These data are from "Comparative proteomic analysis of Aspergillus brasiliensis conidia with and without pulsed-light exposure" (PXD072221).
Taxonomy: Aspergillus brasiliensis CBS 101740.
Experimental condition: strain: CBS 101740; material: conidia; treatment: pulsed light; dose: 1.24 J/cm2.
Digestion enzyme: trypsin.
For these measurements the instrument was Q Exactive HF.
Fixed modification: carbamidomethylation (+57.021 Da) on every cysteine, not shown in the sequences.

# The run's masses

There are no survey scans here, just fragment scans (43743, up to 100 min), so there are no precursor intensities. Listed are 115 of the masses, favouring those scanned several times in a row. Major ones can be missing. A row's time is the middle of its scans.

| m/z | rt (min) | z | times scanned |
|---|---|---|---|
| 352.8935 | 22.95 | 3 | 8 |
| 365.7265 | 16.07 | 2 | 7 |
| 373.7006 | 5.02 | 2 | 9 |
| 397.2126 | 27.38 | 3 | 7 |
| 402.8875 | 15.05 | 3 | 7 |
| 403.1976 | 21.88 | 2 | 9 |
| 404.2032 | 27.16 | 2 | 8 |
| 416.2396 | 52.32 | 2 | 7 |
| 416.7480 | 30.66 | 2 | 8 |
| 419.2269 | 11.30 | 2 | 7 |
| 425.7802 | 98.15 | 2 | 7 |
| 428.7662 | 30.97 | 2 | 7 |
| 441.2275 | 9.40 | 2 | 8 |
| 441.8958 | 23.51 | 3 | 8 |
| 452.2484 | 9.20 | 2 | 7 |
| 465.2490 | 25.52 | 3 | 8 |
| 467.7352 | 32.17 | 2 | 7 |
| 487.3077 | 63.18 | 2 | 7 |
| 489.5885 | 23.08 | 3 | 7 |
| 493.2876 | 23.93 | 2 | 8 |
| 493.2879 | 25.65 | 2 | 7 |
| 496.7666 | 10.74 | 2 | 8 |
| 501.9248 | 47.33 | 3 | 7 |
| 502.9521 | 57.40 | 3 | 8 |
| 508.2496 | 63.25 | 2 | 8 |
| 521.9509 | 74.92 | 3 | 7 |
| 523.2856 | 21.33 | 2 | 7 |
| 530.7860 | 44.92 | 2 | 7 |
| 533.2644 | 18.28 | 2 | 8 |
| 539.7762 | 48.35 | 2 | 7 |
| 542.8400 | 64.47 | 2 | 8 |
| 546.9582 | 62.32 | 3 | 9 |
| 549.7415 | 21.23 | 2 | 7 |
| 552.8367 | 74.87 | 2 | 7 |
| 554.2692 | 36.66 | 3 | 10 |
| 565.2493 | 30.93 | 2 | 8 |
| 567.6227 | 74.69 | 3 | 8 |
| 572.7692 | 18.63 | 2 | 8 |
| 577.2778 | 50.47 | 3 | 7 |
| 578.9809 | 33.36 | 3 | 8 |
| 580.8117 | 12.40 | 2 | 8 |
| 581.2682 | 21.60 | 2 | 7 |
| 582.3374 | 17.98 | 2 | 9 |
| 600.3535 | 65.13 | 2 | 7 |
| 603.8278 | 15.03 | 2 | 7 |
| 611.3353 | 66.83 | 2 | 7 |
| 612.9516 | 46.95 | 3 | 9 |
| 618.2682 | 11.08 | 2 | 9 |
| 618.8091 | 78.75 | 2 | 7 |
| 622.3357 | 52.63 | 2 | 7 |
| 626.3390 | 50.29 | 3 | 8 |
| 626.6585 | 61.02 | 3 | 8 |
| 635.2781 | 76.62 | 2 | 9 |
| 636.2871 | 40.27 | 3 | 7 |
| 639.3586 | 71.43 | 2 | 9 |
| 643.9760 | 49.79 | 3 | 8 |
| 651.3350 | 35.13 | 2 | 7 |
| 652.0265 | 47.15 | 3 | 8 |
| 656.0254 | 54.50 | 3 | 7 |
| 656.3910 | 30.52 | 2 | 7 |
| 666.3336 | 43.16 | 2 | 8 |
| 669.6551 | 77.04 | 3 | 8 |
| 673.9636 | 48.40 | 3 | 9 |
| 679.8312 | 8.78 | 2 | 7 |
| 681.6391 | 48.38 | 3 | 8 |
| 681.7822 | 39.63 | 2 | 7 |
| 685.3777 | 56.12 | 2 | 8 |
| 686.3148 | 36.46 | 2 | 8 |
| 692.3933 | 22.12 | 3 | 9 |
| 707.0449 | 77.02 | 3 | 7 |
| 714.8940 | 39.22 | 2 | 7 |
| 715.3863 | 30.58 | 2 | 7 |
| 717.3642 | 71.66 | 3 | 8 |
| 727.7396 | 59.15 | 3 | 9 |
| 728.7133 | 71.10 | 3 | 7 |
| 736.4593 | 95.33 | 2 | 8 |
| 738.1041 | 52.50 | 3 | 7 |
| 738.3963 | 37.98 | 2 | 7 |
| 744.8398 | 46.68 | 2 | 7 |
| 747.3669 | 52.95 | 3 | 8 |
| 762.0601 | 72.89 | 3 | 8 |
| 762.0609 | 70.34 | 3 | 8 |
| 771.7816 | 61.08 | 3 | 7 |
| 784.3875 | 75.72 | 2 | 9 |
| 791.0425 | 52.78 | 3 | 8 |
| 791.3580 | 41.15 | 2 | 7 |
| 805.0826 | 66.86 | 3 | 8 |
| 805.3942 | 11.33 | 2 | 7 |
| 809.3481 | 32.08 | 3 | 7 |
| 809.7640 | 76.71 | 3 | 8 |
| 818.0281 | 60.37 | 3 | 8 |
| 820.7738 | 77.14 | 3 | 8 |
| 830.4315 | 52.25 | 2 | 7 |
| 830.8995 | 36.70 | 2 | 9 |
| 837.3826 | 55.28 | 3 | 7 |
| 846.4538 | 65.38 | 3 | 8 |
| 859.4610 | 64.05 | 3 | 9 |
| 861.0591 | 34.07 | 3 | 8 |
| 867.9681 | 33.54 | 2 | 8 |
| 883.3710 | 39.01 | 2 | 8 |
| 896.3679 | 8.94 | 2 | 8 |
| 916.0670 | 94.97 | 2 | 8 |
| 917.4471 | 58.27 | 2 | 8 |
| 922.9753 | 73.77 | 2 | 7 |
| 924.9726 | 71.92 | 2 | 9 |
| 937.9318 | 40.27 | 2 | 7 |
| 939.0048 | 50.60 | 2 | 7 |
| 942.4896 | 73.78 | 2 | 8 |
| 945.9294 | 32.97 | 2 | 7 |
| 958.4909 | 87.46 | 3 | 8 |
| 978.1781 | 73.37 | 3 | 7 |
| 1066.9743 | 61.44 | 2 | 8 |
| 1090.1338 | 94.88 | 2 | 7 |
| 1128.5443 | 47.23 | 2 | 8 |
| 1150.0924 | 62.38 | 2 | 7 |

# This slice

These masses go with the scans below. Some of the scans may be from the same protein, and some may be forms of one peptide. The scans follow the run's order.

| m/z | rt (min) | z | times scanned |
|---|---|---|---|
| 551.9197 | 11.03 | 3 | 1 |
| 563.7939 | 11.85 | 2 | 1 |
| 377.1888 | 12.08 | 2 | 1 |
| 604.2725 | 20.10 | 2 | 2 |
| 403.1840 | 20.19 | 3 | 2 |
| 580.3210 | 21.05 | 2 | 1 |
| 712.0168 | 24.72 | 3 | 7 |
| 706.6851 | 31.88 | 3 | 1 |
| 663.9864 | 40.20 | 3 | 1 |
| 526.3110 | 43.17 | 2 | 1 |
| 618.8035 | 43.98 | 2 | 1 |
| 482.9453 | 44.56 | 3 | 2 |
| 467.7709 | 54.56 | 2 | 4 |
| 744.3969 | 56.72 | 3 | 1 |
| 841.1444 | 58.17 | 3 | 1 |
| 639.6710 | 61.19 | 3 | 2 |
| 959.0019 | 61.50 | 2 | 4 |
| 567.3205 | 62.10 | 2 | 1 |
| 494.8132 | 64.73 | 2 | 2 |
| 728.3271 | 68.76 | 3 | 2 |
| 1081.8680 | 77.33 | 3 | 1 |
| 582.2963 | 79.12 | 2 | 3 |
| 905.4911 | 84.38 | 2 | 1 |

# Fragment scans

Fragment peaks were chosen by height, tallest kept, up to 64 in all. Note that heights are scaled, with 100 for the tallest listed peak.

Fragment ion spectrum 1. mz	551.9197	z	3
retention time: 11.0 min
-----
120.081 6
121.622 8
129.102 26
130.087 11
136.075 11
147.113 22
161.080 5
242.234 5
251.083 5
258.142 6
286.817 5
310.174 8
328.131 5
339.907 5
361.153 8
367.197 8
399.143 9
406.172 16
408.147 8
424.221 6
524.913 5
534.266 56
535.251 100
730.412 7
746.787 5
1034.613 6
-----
Ranking: unknown

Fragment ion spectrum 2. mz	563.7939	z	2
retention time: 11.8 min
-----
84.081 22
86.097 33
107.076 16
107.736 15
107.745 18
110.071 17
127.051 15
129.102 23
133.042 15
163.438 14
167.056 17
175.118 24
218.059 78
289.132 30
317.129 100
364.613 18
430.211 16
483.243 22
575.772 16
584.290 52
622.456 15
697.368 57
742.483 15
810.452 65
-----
Ranking:
* CGVIITGHNR | high
Protein: Adenosine kinase (ASPBRDRAFT_46885, A0A1L9UAH6)
Assigned peaks: imm L/I at 86.097, imm H at 110.071, a1 at 133.042, y1 at 175.118, b2 at 218.059, a3 at 289.132, b3 at 317.129, b4 at 430.211, y4 at 483.243, y5 at 584.290, y6 at 697.368, y7 at 810.452

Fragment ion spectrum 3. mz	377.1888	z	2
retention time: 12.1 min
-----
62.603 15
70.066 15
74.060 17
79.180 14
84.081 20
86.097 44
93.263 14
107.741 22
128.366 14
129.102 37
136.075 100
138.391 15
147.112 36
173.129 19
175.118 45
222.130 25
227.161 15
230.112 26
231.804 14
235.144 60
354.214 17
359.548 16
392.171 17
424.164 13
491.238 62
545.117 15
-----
Ranking: no confident match

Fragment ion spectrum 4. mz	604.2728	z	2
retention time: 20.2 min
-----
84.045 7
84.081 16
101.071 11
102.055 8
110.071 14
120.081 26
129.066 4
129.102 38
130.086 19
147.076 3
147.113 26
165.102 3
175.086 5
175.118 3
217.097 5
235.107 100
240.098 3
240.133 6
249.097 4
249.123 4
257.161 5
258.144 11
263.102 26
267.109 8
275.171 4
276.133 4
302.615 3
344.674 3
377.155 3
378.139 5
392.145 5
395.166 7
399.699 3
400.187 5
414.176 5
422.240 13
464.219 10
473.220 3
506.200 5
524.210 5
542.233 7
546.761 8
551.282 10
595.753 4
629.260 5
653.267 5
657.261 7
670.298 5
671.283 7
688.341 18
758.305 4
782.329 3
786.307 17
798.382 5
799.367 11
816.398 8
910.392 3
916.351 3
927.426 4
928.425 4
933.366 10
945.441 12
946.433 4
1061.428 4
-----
Ranking:
* DFEQHEFQK | high
Protein: Isochorismatase-like domain-containing protein (ASPBRDRAFT_66469, A0A1L9UFA3)
Assigned peaks: imm E-H2O at 84.045, imm K-NH3 at 84.081, imm Q at 101.071, imm E at 102.055, imm H at 110.071, imm F at 120.081, y1-H2O at 129.102, y1-NH3 at 130.086, y1 at 147.113, a2 at 235.107, int. HE-H2O at 249.097, y2-H2O at 257.161, y2-NH3 at 258.144, b2 at 263.102, int. HE at 267.109, y2 at 275.171, int. FQ at 276.133, y5++ at 344.674, int. EQH-H2O at 377.155, b3 at 392.145, int. EQH at 395.166, y6-H2O++ at 399.699, y6-NH3++ at 400.187, int. HEF at 414.176, y3 at 422.240, y7-H2O++ at 464.219, y7++ at 473.220, int. EQHE at 524.210, int. FEQH at 542.233, y8++ at 546.761, y4 at 551.282, precursor-NH3++ at 595.753, b5 at 657.261, y5 at 688.341, a6 at 758.305, b6 at 786.307, y6-H2O at 798.382, y6-NH3 at 799.367, y6 at 816.398, b7-NH3 at 916.351, y7-H2O at 927.426, y7-H2O 13C at 928.425, b7 at 933.366, y7 at 945.441, b8 at 1061.428

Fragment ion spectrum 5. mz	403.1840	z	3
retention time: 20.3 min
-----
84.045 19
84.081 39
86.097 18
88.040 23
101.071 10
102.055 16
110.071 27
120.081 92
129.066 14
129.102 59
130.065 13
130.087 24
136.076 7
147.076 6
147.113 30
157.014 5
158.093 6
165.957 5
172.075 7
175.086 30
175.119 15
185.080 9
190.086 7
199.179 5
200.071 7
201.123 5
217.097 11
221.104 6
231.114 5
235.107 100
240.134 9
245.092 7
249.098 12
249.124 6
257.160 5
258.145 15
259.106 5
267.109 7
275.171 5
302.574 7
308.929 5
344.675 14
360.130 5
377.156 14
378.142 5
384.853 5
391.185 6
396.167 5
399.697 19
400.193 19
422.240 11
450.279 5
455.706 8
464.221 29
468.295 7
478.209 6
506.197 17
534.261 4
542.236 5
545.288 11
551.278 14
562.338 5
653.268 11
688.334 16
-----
Same neutral mass as scan 4, at another charge and at about the same time. The peaks in common include that scan's y1, y2, y3, y4, y5 and y5++.
Ranking:
* DFEQHEFQK | high
Protein: Isochorismatase-like domain-containing protein (ASPBRDRAFT_66469, A0A1L9UFA3)
Assigned peaks: imm E-H2O at 84.045, imm K-NH3 at 84.081, a1 at 88.040, imm Q at 101.071, imm E at 102.055, imm H at 110.071, imm F at 120.081, y1-H2O at 129.102, y1-NH3 at 130.087, y1 at 147.113, a2 at 235.107, b2-H2O at 245.092, int. HE-H2O at 249.098, y2-H2O at 257.160, y2-NH3 at 258.145, int. HE at 267.109, y2 at 275.171, y5++ at 344.675, y6-H2O++ at 399.697, y6-NH3++ at 400.193, y3 at 422.240, y7-H2O++ at 464.221, y4-NH3 at 534.261, int. FEQH at 542.236, y4 at 551.278, y5 at 688.334

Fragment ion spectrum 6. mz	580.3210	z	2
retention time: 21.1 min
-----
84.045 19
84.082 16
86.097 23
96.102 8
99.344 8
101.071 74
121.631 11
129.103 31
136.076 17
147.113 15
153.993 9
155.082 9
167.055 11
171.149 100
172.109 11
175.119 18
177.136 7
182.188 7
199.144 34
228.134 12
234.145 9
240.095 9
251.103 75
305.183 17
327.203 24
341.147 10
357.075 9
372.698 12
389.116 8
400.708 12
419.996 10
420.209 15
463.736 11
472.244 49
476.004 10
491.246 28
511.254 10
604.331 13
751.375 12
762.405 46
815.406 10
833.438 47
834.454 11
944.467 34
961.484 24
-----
Ranking:
* VVQAGTLADASK | high
Protein: CENP-V/GFA domain-containing protein (ASPBRDRAFT_121319, A0A1L9UNQ5)
Assigned peaks: imm Q-NH3 at 84.045, imm K-NH3 at 84.082, imm L/I at 86.097, imm Q at 101.071, y1-H2O at 129.103, y1 at 147.113, a2 at 171.149, b2 at 199.144, int. VQ at 228.134, y2 at 234.145, y3 at 305.183, b3 at 327.203, y8-H2O++ at 372.698, y4 at 420.209, y10-H2O++ at 472.244, y5 at 491.246, y6 at 604.331, y8 at 762.405, y9 at 833.438, y10-NH3 at 944.467

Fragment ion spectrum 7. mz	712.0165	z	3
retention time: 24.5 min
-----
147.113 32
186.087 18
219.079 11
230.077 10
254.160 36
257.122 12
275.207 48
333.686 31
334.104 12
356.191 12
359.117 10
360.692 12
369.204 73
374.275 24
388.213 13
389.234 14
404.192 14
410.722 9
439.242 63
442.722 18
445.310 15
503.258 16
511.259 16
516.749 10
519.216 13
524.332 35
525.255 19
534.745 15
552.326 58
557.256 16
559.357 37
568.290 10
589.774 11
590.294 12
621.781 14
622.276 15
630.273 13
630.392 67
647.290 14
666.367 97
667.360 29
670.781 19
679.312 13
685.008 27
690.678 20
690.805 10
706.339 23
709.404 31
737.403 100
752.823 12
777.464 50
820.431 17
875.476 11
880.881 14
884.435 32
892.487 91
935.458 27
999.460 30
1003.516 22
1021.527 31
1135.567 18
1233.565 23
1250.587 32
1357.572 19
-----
Ranking:
* RPGQINAM[Oxidation]DNEDFANAVKK | high
Protein: Isochorismatase-like domain-containing protein (ASPBRDRAFT_66469, A0A1L9UFA3)
Assigned peaks: y1 at 147.113, int. GQ at 186.087, int. AM[Oxidation] at 219.079, int. DN at 230.077, b2 at 254.160, int. ANA at 257.122, y2 at 275.207, b6++ at 333.686, int. AM[Oxidation]D at 334.104, int. QIN at 356.191, int. DNE at 359.117, b7-NH3++ at 360.692, b7++ at 369.204, y3 at 374.275, y7++ at 389.234, int. FANA at 404.192, b4 at 439.242, b8++ at 442.722, y4 at 445.310, y9++ at 511.259, a5 at 524.332, b5 at 552.326, b10++ at 557.256, y5 at 559.357, y10++ at 568.290, b11++ at 621.781, y6 at 630.392, b6 at 666.367, b12-NH3++ at 670.781, precursor-CH4SO+++ at 690.678, y12-NH3++ at 690.805, precursor-NH3+++ at 706.339, a7 at 709.404, b7 at 737.403, b13++ at 752.823, y7 at 777.464, b16++ at 880.881, b8 at 884.435, y8 at 892.487, b9 at 999.460, y9-H2O at 1003.516, y9 at 1021.527, y10 at 1135.567, y11-NH3 at 1233.565, y11 at 1250.587, b12 at 1357.572

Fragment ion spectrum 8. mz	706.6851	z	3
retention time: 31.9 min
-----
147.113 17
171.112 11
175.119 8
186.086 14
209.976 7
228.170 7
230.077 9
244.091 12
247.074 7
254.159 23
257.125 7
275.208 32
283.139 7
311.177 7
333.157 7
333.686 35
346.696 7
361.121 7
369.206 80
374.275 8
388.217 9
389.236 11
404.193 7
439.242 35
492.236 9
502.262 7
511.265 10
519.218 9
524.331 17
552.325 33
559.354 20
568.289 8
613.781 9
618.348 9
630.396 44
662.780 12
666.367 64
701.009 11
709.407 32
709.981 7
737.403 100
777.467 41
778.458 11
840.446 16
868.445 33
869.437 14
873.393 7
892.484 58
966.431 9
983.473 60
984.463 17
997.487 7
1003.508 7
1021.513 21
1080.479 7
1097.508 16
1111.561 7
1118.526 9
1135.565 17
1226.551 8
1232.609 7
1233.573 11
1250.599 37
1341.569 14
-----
Against scan 7, this peptide measures about 15.99 Da lighter. The peaks in common include scan 7's y7, y7++, y8, y9, y9++, y10, y10++ and y11. Shifted by that mass, divided by the ion's charge: that scan's b8 to 868.445, b9 to 983.473, b11++ to 613.781, b12 to 1341.569.
Ranking:
* RPGQINAMDNEDFANAVKK | high
Protein: Isochorismatase-like domain-containing protein (ASPBRDRAFT_66469, A0A1L9UFA3)
Assigned peaks: y1 at 147.113, int. AV at 171.112, int. GQ at 186.086, int. VK at 228.170, int. DN at 230.077, int. NE at 244.091, int. MD at 247.074, b2 at 254.159, int. ANA at 257.125, y2 at 275.208, int. PGQ at 283.139, b3 at 311.177, int. FAN at 333.157, b6++ at 333.686, b7++ at 369.206, y3 at 374.275, y7++ at 389.236, int. FANA at 404.193, b4 at 439.242, b9++ at 492.236, y9-H2O++ at 502.262, y9++ at 511.265, a5 at 524.331, b5 at 552.325, y5 at 559.354, y10++ at 568.289, b11++ at 613.781, y6 at 630.396, b12-NH3++ at 662.780, b6 at 666.367, precursor-NH3+++ at 701.009, a7 at 709.407, b7 at 737.403, y7 at 777.467, a8 at 840.446, b8 at 868.445, y8 at 892.484, b9-NH3 at 966.431, b9 at 983.473, y9-H2O at 1003.508, y9 at 1021.513, b10-NH3 at 1080.479, b10 at 1097.508, y10-NH3 at 1118.526, y10 at 1135.565, b11 at 1226.551, y11-NH3 at 1233.573, y11 at 1250.599, b12 at 1341.569

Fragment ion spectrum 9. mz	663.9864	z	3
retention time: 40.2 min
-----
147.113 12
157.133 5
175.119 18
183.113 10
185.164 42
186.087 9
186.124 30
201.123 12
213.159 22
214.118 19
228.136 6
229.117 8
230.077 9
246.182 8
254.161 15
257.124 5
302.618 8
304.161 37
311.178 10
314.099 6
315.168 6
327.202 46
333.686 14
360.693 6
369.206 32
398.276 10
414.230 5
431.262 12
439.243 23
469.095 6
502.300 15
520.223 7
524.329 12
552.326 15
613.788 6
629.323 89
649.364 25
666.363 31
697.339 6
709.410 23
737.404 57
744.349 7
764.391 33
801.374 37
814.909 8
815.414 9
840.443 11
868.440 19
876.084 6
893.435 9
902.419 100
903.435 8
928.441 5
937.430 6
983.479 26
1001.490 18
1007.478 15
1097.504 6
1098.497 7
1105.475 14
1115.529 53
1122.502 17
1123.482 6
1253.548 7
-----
Compared with scan 8, the neutral mass is about 128.10 Da lighter. The peaks in common include that scan's b6++, b7, b7++, b8, b9, b10, b11++ and y1. Shifted by that mass: that scan's y3 to 246.182 (y2 here), y5 to 431.262 (y4 here), y6 to 502.300 (y5 here), y7 to 649.364 (y6 here), y8 to 764.391 (y7 here).
Ranking:
* RPGQINAMDNEDFANAVK | high
Protein: Isochorismatase-like domain-containing protein (ASPBRDRAFT_66469, A0A1L9UFA3)
Assigned peaks: y1 at 147.113, y2 at 246.182, b2 at 254.161, int. ANA at 257.124, b3 at 311.178, b6++ at 333.686, b7-NH3++ at 360.693, b7++ at 369.206, y4-NH3 at 414.230, y4 at 431.262, b4 at 439.243, y5 at 502.300, a5 at 524.329, b5 at 552.326, b11++ at 613.788, y6 at 649.364, b6 at 666.363, a7 at 709.410, b7 at 737.404, y7 at 764.391, b8 at 868.440, y8 at 893.435, b9 at 983.479, y9 at 1007.478, b10 at 1097.504, y10-NH3 at 1105.475, y10 at 1122.502, y11 at 1253.548

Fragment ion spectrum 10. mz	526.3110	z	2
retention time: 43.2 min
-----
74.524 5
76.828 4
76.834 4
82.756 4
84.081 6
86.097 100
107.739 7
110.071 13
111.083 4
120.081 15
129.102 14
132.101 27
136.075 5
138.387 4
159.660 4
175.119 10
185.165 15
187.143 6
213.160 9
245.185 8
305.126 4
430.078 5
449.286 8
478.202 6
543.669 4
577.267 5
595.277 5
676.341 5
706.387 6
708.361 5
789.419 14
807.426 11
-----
Ranking:
* IVVHQETLL | high
Protein: DUF4440 domain-containing protein (ASPBRDRAFT_134866, A0A1L9U8D2)
Assigned peaks: imm L/I at 86.097, imm H at 110.071, y1 at 132.101, a2 at 185.165, b2 at 213.160, y2 at 245.185, b4 at 449.286, b6 at 706.387, b7-H2O at 789.419, b7 at 807.426

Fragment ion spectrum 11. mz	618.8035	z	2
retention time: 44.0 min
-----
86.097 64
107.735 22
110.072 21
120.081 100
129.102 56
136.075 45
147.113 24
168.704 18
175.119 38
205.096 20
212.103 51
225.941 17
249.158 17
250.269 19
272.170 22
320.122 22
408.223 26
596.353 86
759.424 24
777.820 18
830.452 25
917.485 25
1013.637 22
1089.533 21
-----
Ranking:
* FGDSAYPNLPR | high
Protein: Probable aspartic-type endopeptidase OPSB (ASPBRDRAFT_132269, A0A1L9UCH1)
Assigned peaks: imm L/I at 86.097, imm F at 120.081, imm Y at 136.075, y1 at 175.119, b2 at 205.096, int. PN at 212.103, y2 at 272.170, b3 at 320.122, y5 at 596.353, y6 at 759.424, y7 at 830.452, y8 at 917.485, y10 at 1089.533

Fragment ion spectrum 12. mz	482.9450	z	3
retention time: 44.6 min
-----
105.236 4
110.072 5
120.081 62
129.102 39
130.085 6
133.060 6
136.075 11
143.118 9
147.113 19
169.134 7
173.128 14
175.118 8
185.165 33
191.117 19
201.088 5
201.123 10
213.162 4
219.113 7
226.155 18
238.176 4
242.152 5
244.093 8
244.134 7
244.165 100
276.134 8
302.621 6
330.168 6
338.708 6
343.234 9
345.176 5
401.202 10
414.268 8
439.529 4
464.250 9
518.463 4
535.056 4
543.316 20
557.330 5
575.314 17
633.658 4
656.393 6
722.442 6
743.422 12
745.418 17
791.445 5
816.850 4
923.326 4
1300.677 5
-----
Ranking:
* VIKDTFSLEAVPK | high
Protein: Transmembrane protein 69 (ASPBRDRAFT_43954, A0A1L9UH86)
Assigned peaks: imm F at 120.081, y1-H2O at 129.102, y1-NH3 at 130.085, y1 at 147.113, int. SL-CO at 173.128, a2 at 185.165, int. EA at 201.088, int. SL at 201.123, b2 at 213.162, y2-H2O at 226.155, y2 at 244.165, int. SLE at 330.168, y3 at 343.234, int. KDT at 345.176, int. SLEA at 401.202, y4 at 414.268, y5 at 543.316, b5 at 557.330, y6 at 656.393, y7 at 743.422, b7 at 791.445

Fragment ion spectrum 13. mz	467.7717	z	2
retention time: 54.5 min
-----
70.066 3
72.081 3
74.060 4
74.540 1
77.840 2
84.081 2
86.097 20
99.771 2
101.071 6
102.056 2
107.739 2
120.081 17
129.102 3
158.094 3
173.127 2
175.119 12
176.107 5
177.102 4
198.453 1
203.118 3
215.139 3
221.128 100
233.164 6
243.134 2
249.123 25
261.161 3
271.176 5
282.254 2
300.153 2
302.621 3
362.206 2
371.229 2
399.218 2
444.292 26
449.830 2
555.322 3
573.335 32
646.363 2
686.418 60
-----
Ranking:
* TFLEGVIR | high
Protein: Histone H4 (ASPBRDRAFT_64244, A0A1L9UPB4)
Assigned peaks: imm V at 72.081, a1 at 74.060, imm L/I at 86.097, imm E at 102.056, imm F at 120.081, y1-NH3 at 158.094, y1 at 175.119, int. LE-CO at 215.139, a2 at 221.128, int. FL-CO at 233.164, int. LE at 243.134, b2 at 249.123, int. FL at 261.161, y2-NH3 at 271.176, int. LEG at 300.153, b3 at 362.206, y4 at 444.292, y5-H2O at 555.322, y5 at 573.335, y6 at 686.418

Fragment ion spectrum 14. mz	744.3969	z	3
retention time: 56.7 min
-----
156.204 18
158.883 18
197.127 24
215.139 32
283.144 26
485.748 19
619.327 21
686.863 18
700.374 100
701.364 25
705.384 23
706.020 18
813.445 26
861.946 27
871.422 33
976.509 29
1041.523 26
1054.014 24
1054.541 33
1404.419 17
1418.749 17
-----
Ranking:
* RPEGGSSSLVALTYIPSNAGVR | fairly high
Protein: Twinfilin (ASPBRDRAFT_59170, A0A1L9U670)
Assigned peaks: int. LT-H2O at 197.127, int. LT at 215.139, b10++ at 485.748, b13-H2O++ at 619.327, y7 at 700.374, b14-NH3++ at 701.364, y8 at 813.445, b9 at 871.422, y9 at 976.509, b11 at 1041.523, b14 at 1418.749

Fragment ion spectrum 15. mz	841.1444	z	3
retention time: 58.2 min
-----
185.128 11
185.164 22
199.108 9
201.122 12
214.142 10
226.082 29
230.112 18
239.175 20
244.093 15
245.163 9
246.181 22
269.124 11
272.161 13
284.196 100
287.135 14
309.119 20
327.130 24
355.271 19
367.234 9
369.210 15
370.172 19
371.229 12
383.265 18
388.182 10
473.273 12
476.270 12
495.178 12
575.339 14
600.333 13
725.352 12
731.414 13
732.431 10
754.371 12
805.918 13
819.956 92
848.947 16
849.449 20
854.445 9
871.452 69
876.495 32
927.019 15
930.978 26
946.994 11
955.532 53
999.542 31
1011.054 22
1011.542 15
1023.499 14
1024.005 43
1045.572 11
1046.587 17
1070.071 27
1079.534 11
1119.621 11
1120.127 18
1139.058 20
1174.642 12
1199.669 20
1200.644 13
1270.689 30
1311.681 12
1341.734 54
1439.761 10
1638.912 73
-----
Ranking:
* VAIVTQGTLPTVAATVKPNGEVEVK | high
Protein: Adenosine kinase (ASPBRDRAFT_46885, A0A1L9UAH6)
Assigned peaks: int. AI at 185.128, int. PT at 199.108, int. VT at 201.122, int. TQ at 230.112, y2 at 246.181, int. PNG at 269.124, int. GTL at 272.161, b3 at 284.196, int. TQG at 287.135, a4 at 355.271, int. GTLP at 369.210, b4 at 383.265, int. TQGT at 388.182, y11++ at 600.333, y16++ at 819.956, y8 at 871.452, y17++ at 876.495, y18++ at 927.019, y19++ at 955.532, y9 at 999.542, y20-NH3++ at 1011.054, y21++ at 1070.071, y22++ at 1119.621, y22++ 13C at 1120.127, y11 at 1199.669, y12 at 1270.689, y13 at 1341.734, y16 at 1638.912

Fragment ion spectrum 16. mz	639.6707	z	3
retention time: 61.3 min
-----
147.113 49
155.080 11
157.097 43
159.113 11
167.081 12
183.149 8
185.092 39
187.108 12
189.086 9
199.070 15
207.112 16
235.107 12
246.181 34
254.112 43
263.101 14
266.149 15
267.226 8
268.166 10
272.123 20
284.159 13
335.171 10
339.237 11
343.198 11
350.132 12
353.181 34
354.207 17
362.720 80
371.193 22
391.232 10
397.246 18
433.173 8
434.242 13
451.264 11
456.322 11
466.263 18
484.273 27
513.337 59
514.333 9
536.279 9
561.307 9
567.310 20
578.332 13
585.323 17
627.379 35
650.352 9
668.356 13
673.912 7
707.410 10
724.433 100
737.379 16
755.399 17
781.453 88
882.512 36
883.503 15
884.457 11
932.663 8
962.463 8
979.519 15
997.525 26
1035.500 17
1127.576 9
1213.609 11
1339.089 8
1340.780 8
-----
Ranking:
* SPSVLTTSFDTGPNGPIVK | high
Protein: Isochorismatase-like domain-containing protein (ASPBRDRAFT_66469, A0A1L9UFA3)
Assigned peaks: y1 at 147.113, int. GP at 155.080, a2 at 157.097, int. SV-CO at 159.113, b2-H2O at 167.081, b2 at 185.092, int. SV at 187.108, int. TS at 189.086, int. SF-CO at 207.112, int. SF at 235.107, y2 at 246.181, b3-H2O at 254.112, int. FD at 263.101, int. PSV-H2O at 266.149, int. GPI at 268.166, b3 at 272.123, int. PSV at 284.159, a4 at 343.198, int. SFD at 350.132, b4-H2O at 353.181, y7-NH3++ at 354.207, y7++ at 362.720, b4 at 371.193, y8++ at 391.232, int. PSVL at 397.246, y4 at 456.322, b5-H2O at 466.263, b5 at 484.273, y5 at 513.337, b6-H2O at 567.310, int. PNGPIV at 578.332, b6 at 585.323, y6 at 627.379, b7-H2O at 668.356, y7-NH3 at 707.410, y7 at 724.433, b8-H2O at 755.399, y8 at 781.453, y9 at 882.512, y10-H2O at 979.519, y10 at 997.525, b10 at 1035.500, y11-NH3 at 1127.576, y12-H2O at 1213.609

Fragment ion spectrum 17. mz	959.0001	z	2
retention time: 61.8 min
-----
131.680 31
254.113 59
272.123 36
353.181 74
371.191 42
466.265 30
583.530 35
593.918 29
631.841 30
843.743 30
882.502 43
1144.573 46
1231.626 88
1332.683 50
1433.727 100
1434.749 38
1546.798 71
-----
The same neutral mass as scan 16, in a different charge state and at about the same time. The peaks in common include scan 16's b3, b4 and y9.
Ranking:
* SPSVLTTSFDTGPNGPIVK | fairly high
Protein: Isochorismatase-like domain-containing protein (ASPBRDRAFT_66469, A0A1L9UFA3)
Assigned peaks: b3-H2O at 254.113, b3 at 272.123, b4-H2O at 353.181, b4 at 371.191, b5-H2O at 466.265, y9 at 882.502, y12 at 1231.626, y13 at 1332.683, y14 at 1433.727, y15 at 1546.798

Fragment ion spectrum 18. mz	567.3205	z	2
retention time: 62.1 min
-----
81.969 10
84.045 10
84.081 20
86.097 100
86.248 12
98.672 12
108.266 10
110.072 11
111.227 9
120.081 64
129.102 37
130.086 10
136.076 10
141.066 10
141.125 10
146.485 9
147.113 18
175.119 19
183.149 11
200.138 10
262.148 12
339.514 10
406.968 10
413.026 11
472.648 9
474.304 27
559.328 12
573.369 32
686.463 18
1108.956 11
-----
Ranking:
* ADFNIVLVSR | high
Protein: Very-long-chain 3-oxoacyl-CoA reductase (ASPBRDRAFT_52022, A0A1L9UXM3)
Assigned peaks: imm L/I at 86.097, imm F at 120.081, y1 at 175.119, y2 at 262.148, y4 at 474.304, y5 at 573.369, y6 at 686.463

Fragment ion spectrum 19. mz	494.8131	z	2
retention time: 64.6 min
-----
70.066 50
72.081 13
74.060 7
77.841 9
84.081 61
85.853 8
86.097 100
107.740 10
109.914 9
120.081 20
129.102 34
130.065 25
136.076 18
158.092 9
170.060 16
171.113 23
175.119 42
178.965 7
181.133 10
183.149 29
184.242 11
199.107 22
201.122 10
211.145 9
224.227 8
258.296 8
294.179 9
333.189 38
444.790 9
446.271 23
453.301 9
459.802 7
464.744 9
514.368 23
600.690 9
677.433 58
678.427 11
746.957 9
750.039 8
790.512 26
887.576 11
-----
Ranking:
* TPLYLLIR | high
Protein: Twinfilin (ASPBRDRAFT_59170, A0A1L9U670)
Assigned peaks: imm P at 70.066, a1 at 74.060, imm L/I at 86.097, imm Y at 136.076, y1-NH3 at 158.092, a2 at 171.113, y1 at 175.119, int. PL-CO at 183.149, b2 at 199.107, int. PL at 211.145, b3-H2O at 294.179, y4 at 514.368, y5 at 677.433, y6 at 790.512, y7 at 887.576

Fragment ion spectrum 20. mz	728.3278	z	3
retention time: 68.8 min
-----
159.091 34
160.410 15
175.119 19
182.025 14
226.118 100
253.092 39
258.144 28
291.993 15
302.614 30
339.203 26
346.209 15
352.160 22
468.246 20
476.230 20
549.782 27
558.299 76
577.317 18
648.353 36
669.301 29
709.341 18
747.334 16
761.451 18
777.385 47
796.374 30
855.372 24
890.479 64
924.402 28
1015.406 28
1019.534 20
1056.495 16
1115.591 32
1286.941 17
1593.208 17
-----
Ranking:
* DHVPGYWCLMQSYEAAQK | fairly high
Protein: Isochorismatase-like domain-containing protein (ASPBRDRAFT_66469, A0A1L9UFA3)
Assigned peaks: imm W at 159.091, b2 at 253.092, y2-NH3 at 258.144, y3 at 346.209, b3 at 352.160, b6 at 669.301, y6 at 709.341, y7 at 796.374, b7 at 855.372, b8 at 1015.406

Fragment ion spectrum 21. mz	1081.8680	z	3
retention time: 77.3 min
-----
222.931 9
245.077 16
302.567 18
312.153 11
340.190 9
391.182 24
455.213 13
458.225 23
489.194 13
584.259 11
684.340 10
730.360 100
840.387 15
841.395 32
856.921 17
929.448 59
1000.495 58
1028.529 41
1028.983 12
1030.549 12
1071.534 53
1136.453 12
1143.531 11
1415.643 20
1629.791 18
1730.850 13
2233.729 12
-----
Ranking:
* TLENIETARPFEDLTVDEVAAAQPEIDEK | fairly high
Protein: ATP synthase subunit d, mitochondrial (ASPBRDRAFT_46373, A0A1L9UBK4)
Assigned peaks: int. ED at 245.077, y3 at 391.182, int. PEID at 455.213, b4 at 458.225, int. PFED at 489.194, int. PEIDE at 584.259, y6 at 730.360, y7-NH3 at 841.395, b15-H2O++ at 856.921, y8 at 929.448, y9 at 1000.495, b9 at 1028.529, b18-NH3++ at 1028.983, y10 at 1071.534, b14 at 1629.791, b15 at 1730.850

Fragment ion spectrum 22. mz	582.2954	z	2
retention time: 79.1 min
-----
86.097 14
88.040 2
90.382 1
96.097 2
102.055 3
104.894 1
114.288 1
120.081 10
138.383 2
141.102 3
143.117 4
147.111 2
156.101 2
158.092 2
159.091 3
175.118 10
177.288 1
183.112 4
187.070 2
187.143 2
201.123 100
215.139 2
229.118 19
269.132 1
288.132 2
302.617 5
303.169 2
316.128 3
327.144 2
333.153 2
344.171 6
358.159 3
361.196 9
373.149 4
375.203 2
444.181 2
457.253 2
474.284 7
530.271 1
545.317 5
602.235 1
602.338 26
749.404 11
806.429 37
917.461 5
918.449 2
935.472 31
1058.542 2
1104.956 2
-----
Ranking:
* DIEGFGAIWR | high
Protein: Isochorismatase-like domain-containing protein (ASPBRDRAFT_66469, A0A1L9UFA3)
Assigned peaks: imm L/I at 86.097, a1 at 88.040, imm E at 102.055, imm F at 120.081, y1-NH3 at 158.092, imm W at 159.091, y1 at 175.118, int. EG at 187.070, a2 at 201.123, b2 at 229.118, int. GFGA at 333.153, y2-NH3 at 344.171, b3 at 358.159, y2 at 361.196, y6++ at 375.203, y3-NH3 at 457.253, y3 at 474.284, y4 at 545.317, y5 at 602.338, y6 at 749.404, y7 at 806.429, y8-H2O at 917.461, y8-NH3 at 918.449, y8 at 935.472

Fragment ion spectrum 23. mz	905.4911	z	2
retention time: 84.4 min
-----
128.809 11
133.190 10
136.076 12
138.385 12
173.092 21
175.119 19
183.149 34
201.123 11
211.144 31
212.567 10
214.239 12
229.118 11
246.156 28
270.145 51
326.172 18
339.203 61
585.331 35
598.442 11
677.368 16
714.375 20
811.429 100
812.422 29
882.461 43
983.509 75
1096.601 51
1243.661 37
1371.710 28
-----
Ranking:
* DLPIQFLTAPEPLEAR | high
Protein: Ribophorin II C-terminal domain-containing protein (ASPBRDRAFT_44099, A0A1L9UHW2)
Assigned peaks: int. TA at 173.092, y1 at 175.119, int. LP-CO at 183.149, a2 at 201.123, int. LP at 211.144, b2 at 229.118, y2 at 246.156, int. TAP at 270.145, b3 at 326.172, int. PIQ at 339.203, y5 at 585.331, y12-H2O++ at 677.368, b6 at 714.375, y7 at 811.429, y8 at 882.461, y9 at 983.509, b10 at 1096.601, y11 at 1243.661, y12 at 1371.710

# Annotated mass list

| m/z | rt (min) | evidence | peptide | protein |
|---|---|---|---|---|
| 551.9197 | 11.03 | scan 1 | not assigned | - |
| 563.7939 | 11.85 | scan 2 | CGVIITGHNR | Adenosine kinase (A0A1L9UAH6) |
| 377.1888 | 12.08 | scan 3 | not assigned | - |
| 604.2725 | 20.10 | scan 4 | DFEQHEFQK | Isochorismatase-like domain-containing protein (A0A1L9UFA3) |
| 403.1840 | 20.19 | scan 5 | DFEQHEFQK | Isochorismatase-like domain-containing protein (A0A1L9UFA3) |
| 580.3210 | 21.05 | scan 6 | VVQAGTLADASK | CENP-V/GFA domain-containing protein (A0A1L9UNQ5) |
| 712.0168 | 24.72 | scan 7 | RPGQINAM[Oxidation]DNEDFANAVKK | Isochorismatase-like domain-containing protein (A0A1L9UFA3) |
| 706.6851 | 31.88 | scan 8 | RPGQINAMDNEDFANAVKK | Isochorismatase-like domain-containing protein (A0A1L9UFA3) |
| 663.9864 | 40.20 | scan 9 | RPGQINAMDNEDFANAVK | Isochorismatase-like domain-containing protein (A0A1L9UFA3) |
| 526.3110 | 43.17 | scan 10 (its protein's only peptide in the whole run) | IVVHQETLL | DUF4440 domain-containing protein (A0A1L9U8D2) (rests on one peptide) |
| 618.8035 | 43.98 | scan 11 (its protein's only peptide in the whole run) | FGDSAYPNLPR | Probable aspartic-type endopeptidase OPSB (A0A1L9UCH1) (rests on one peptide) |
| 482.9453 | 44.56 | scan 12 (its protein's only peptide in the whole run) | VIKDTFSLEAVPK | Transmembrane protein 69 (A0A1L9UH86) (rests on one peptide) |
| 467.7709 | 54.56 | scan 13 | TFLEGVIR | Histone H4 (A0A1L9UPB4) |
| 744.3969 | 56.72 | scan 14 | RPEGGSSSLVALTYIPSNAGVR | Twinfilin (A0A1L9U670) |
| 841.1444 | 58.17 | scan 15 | VAIVTQGTLPTVAATVKPNGEVEVK | Adenosine kinase (A0A1L9UAH6) |
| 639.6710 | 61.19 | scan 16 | SPSVLTTSFDTGPNGPIVK | Isochorismatase-like domain-containing protein (A0A1L9UFA3) |
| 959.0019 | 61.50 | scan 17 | SPSVLTTSFDTGPNGPIVK | Isochorismatase-like domain-containing protein (A0A1L9UFA3) |
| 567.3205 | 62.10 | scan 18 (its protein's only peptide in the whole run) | ADFNIVLVSR | Very-long-chain 3-oxoacyl-CoA reductase (A0A1L9UXM3) (rests on one peptide) |
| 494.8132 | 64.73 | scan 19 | TPLYLLIR | Twinfilin (A0A1L9U670) |
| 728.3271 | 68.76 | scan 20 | DHVPGYWCLMQSYEAAQK | Isochorismatase-like domain-containing protein (A0A1L9UFA3) |
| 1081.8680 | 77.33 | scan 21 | TLENIETARPFEDLTVDEVAAAQPEIDEK | ATP synthase subunit d, mitochondrial (A0A1L9UBK4) |
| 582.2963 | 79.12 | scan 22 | DIEGFGAIWR | Isochorismatase-like domain-containing protein (A0A1L9UFA3) |
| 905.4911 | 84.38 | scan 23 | DLPIQFLTAPEPLEAR | Ribophorin II C-terminal domain-containing protein (A0A1L9UHW2) |

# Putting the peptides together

- Scans 2 and 15: 2 peptides of Adenosine kinase (ASPBRDRAFT_46885, A0A1L9UAH6). These scans cover residues 121-130 and 258-282 of its 353 residues.
- Scans 4, 5, 7, 8, 9, 16, 17, 20 and 22: 6 peptides of Isochorismatase-like domain-containing protein (ASPBRDRAFT_66469, A0A1L9UFA3). These scans cover residues 30-38, 52-70, 84-102 and 179-206 of its 209 residues.
- Scans 14 and 19: 2 peptides of Twinfilin (ASPBRDRAFT_59170, A0A1L9U670). These scans cover residues 65-94 of its 341 residues.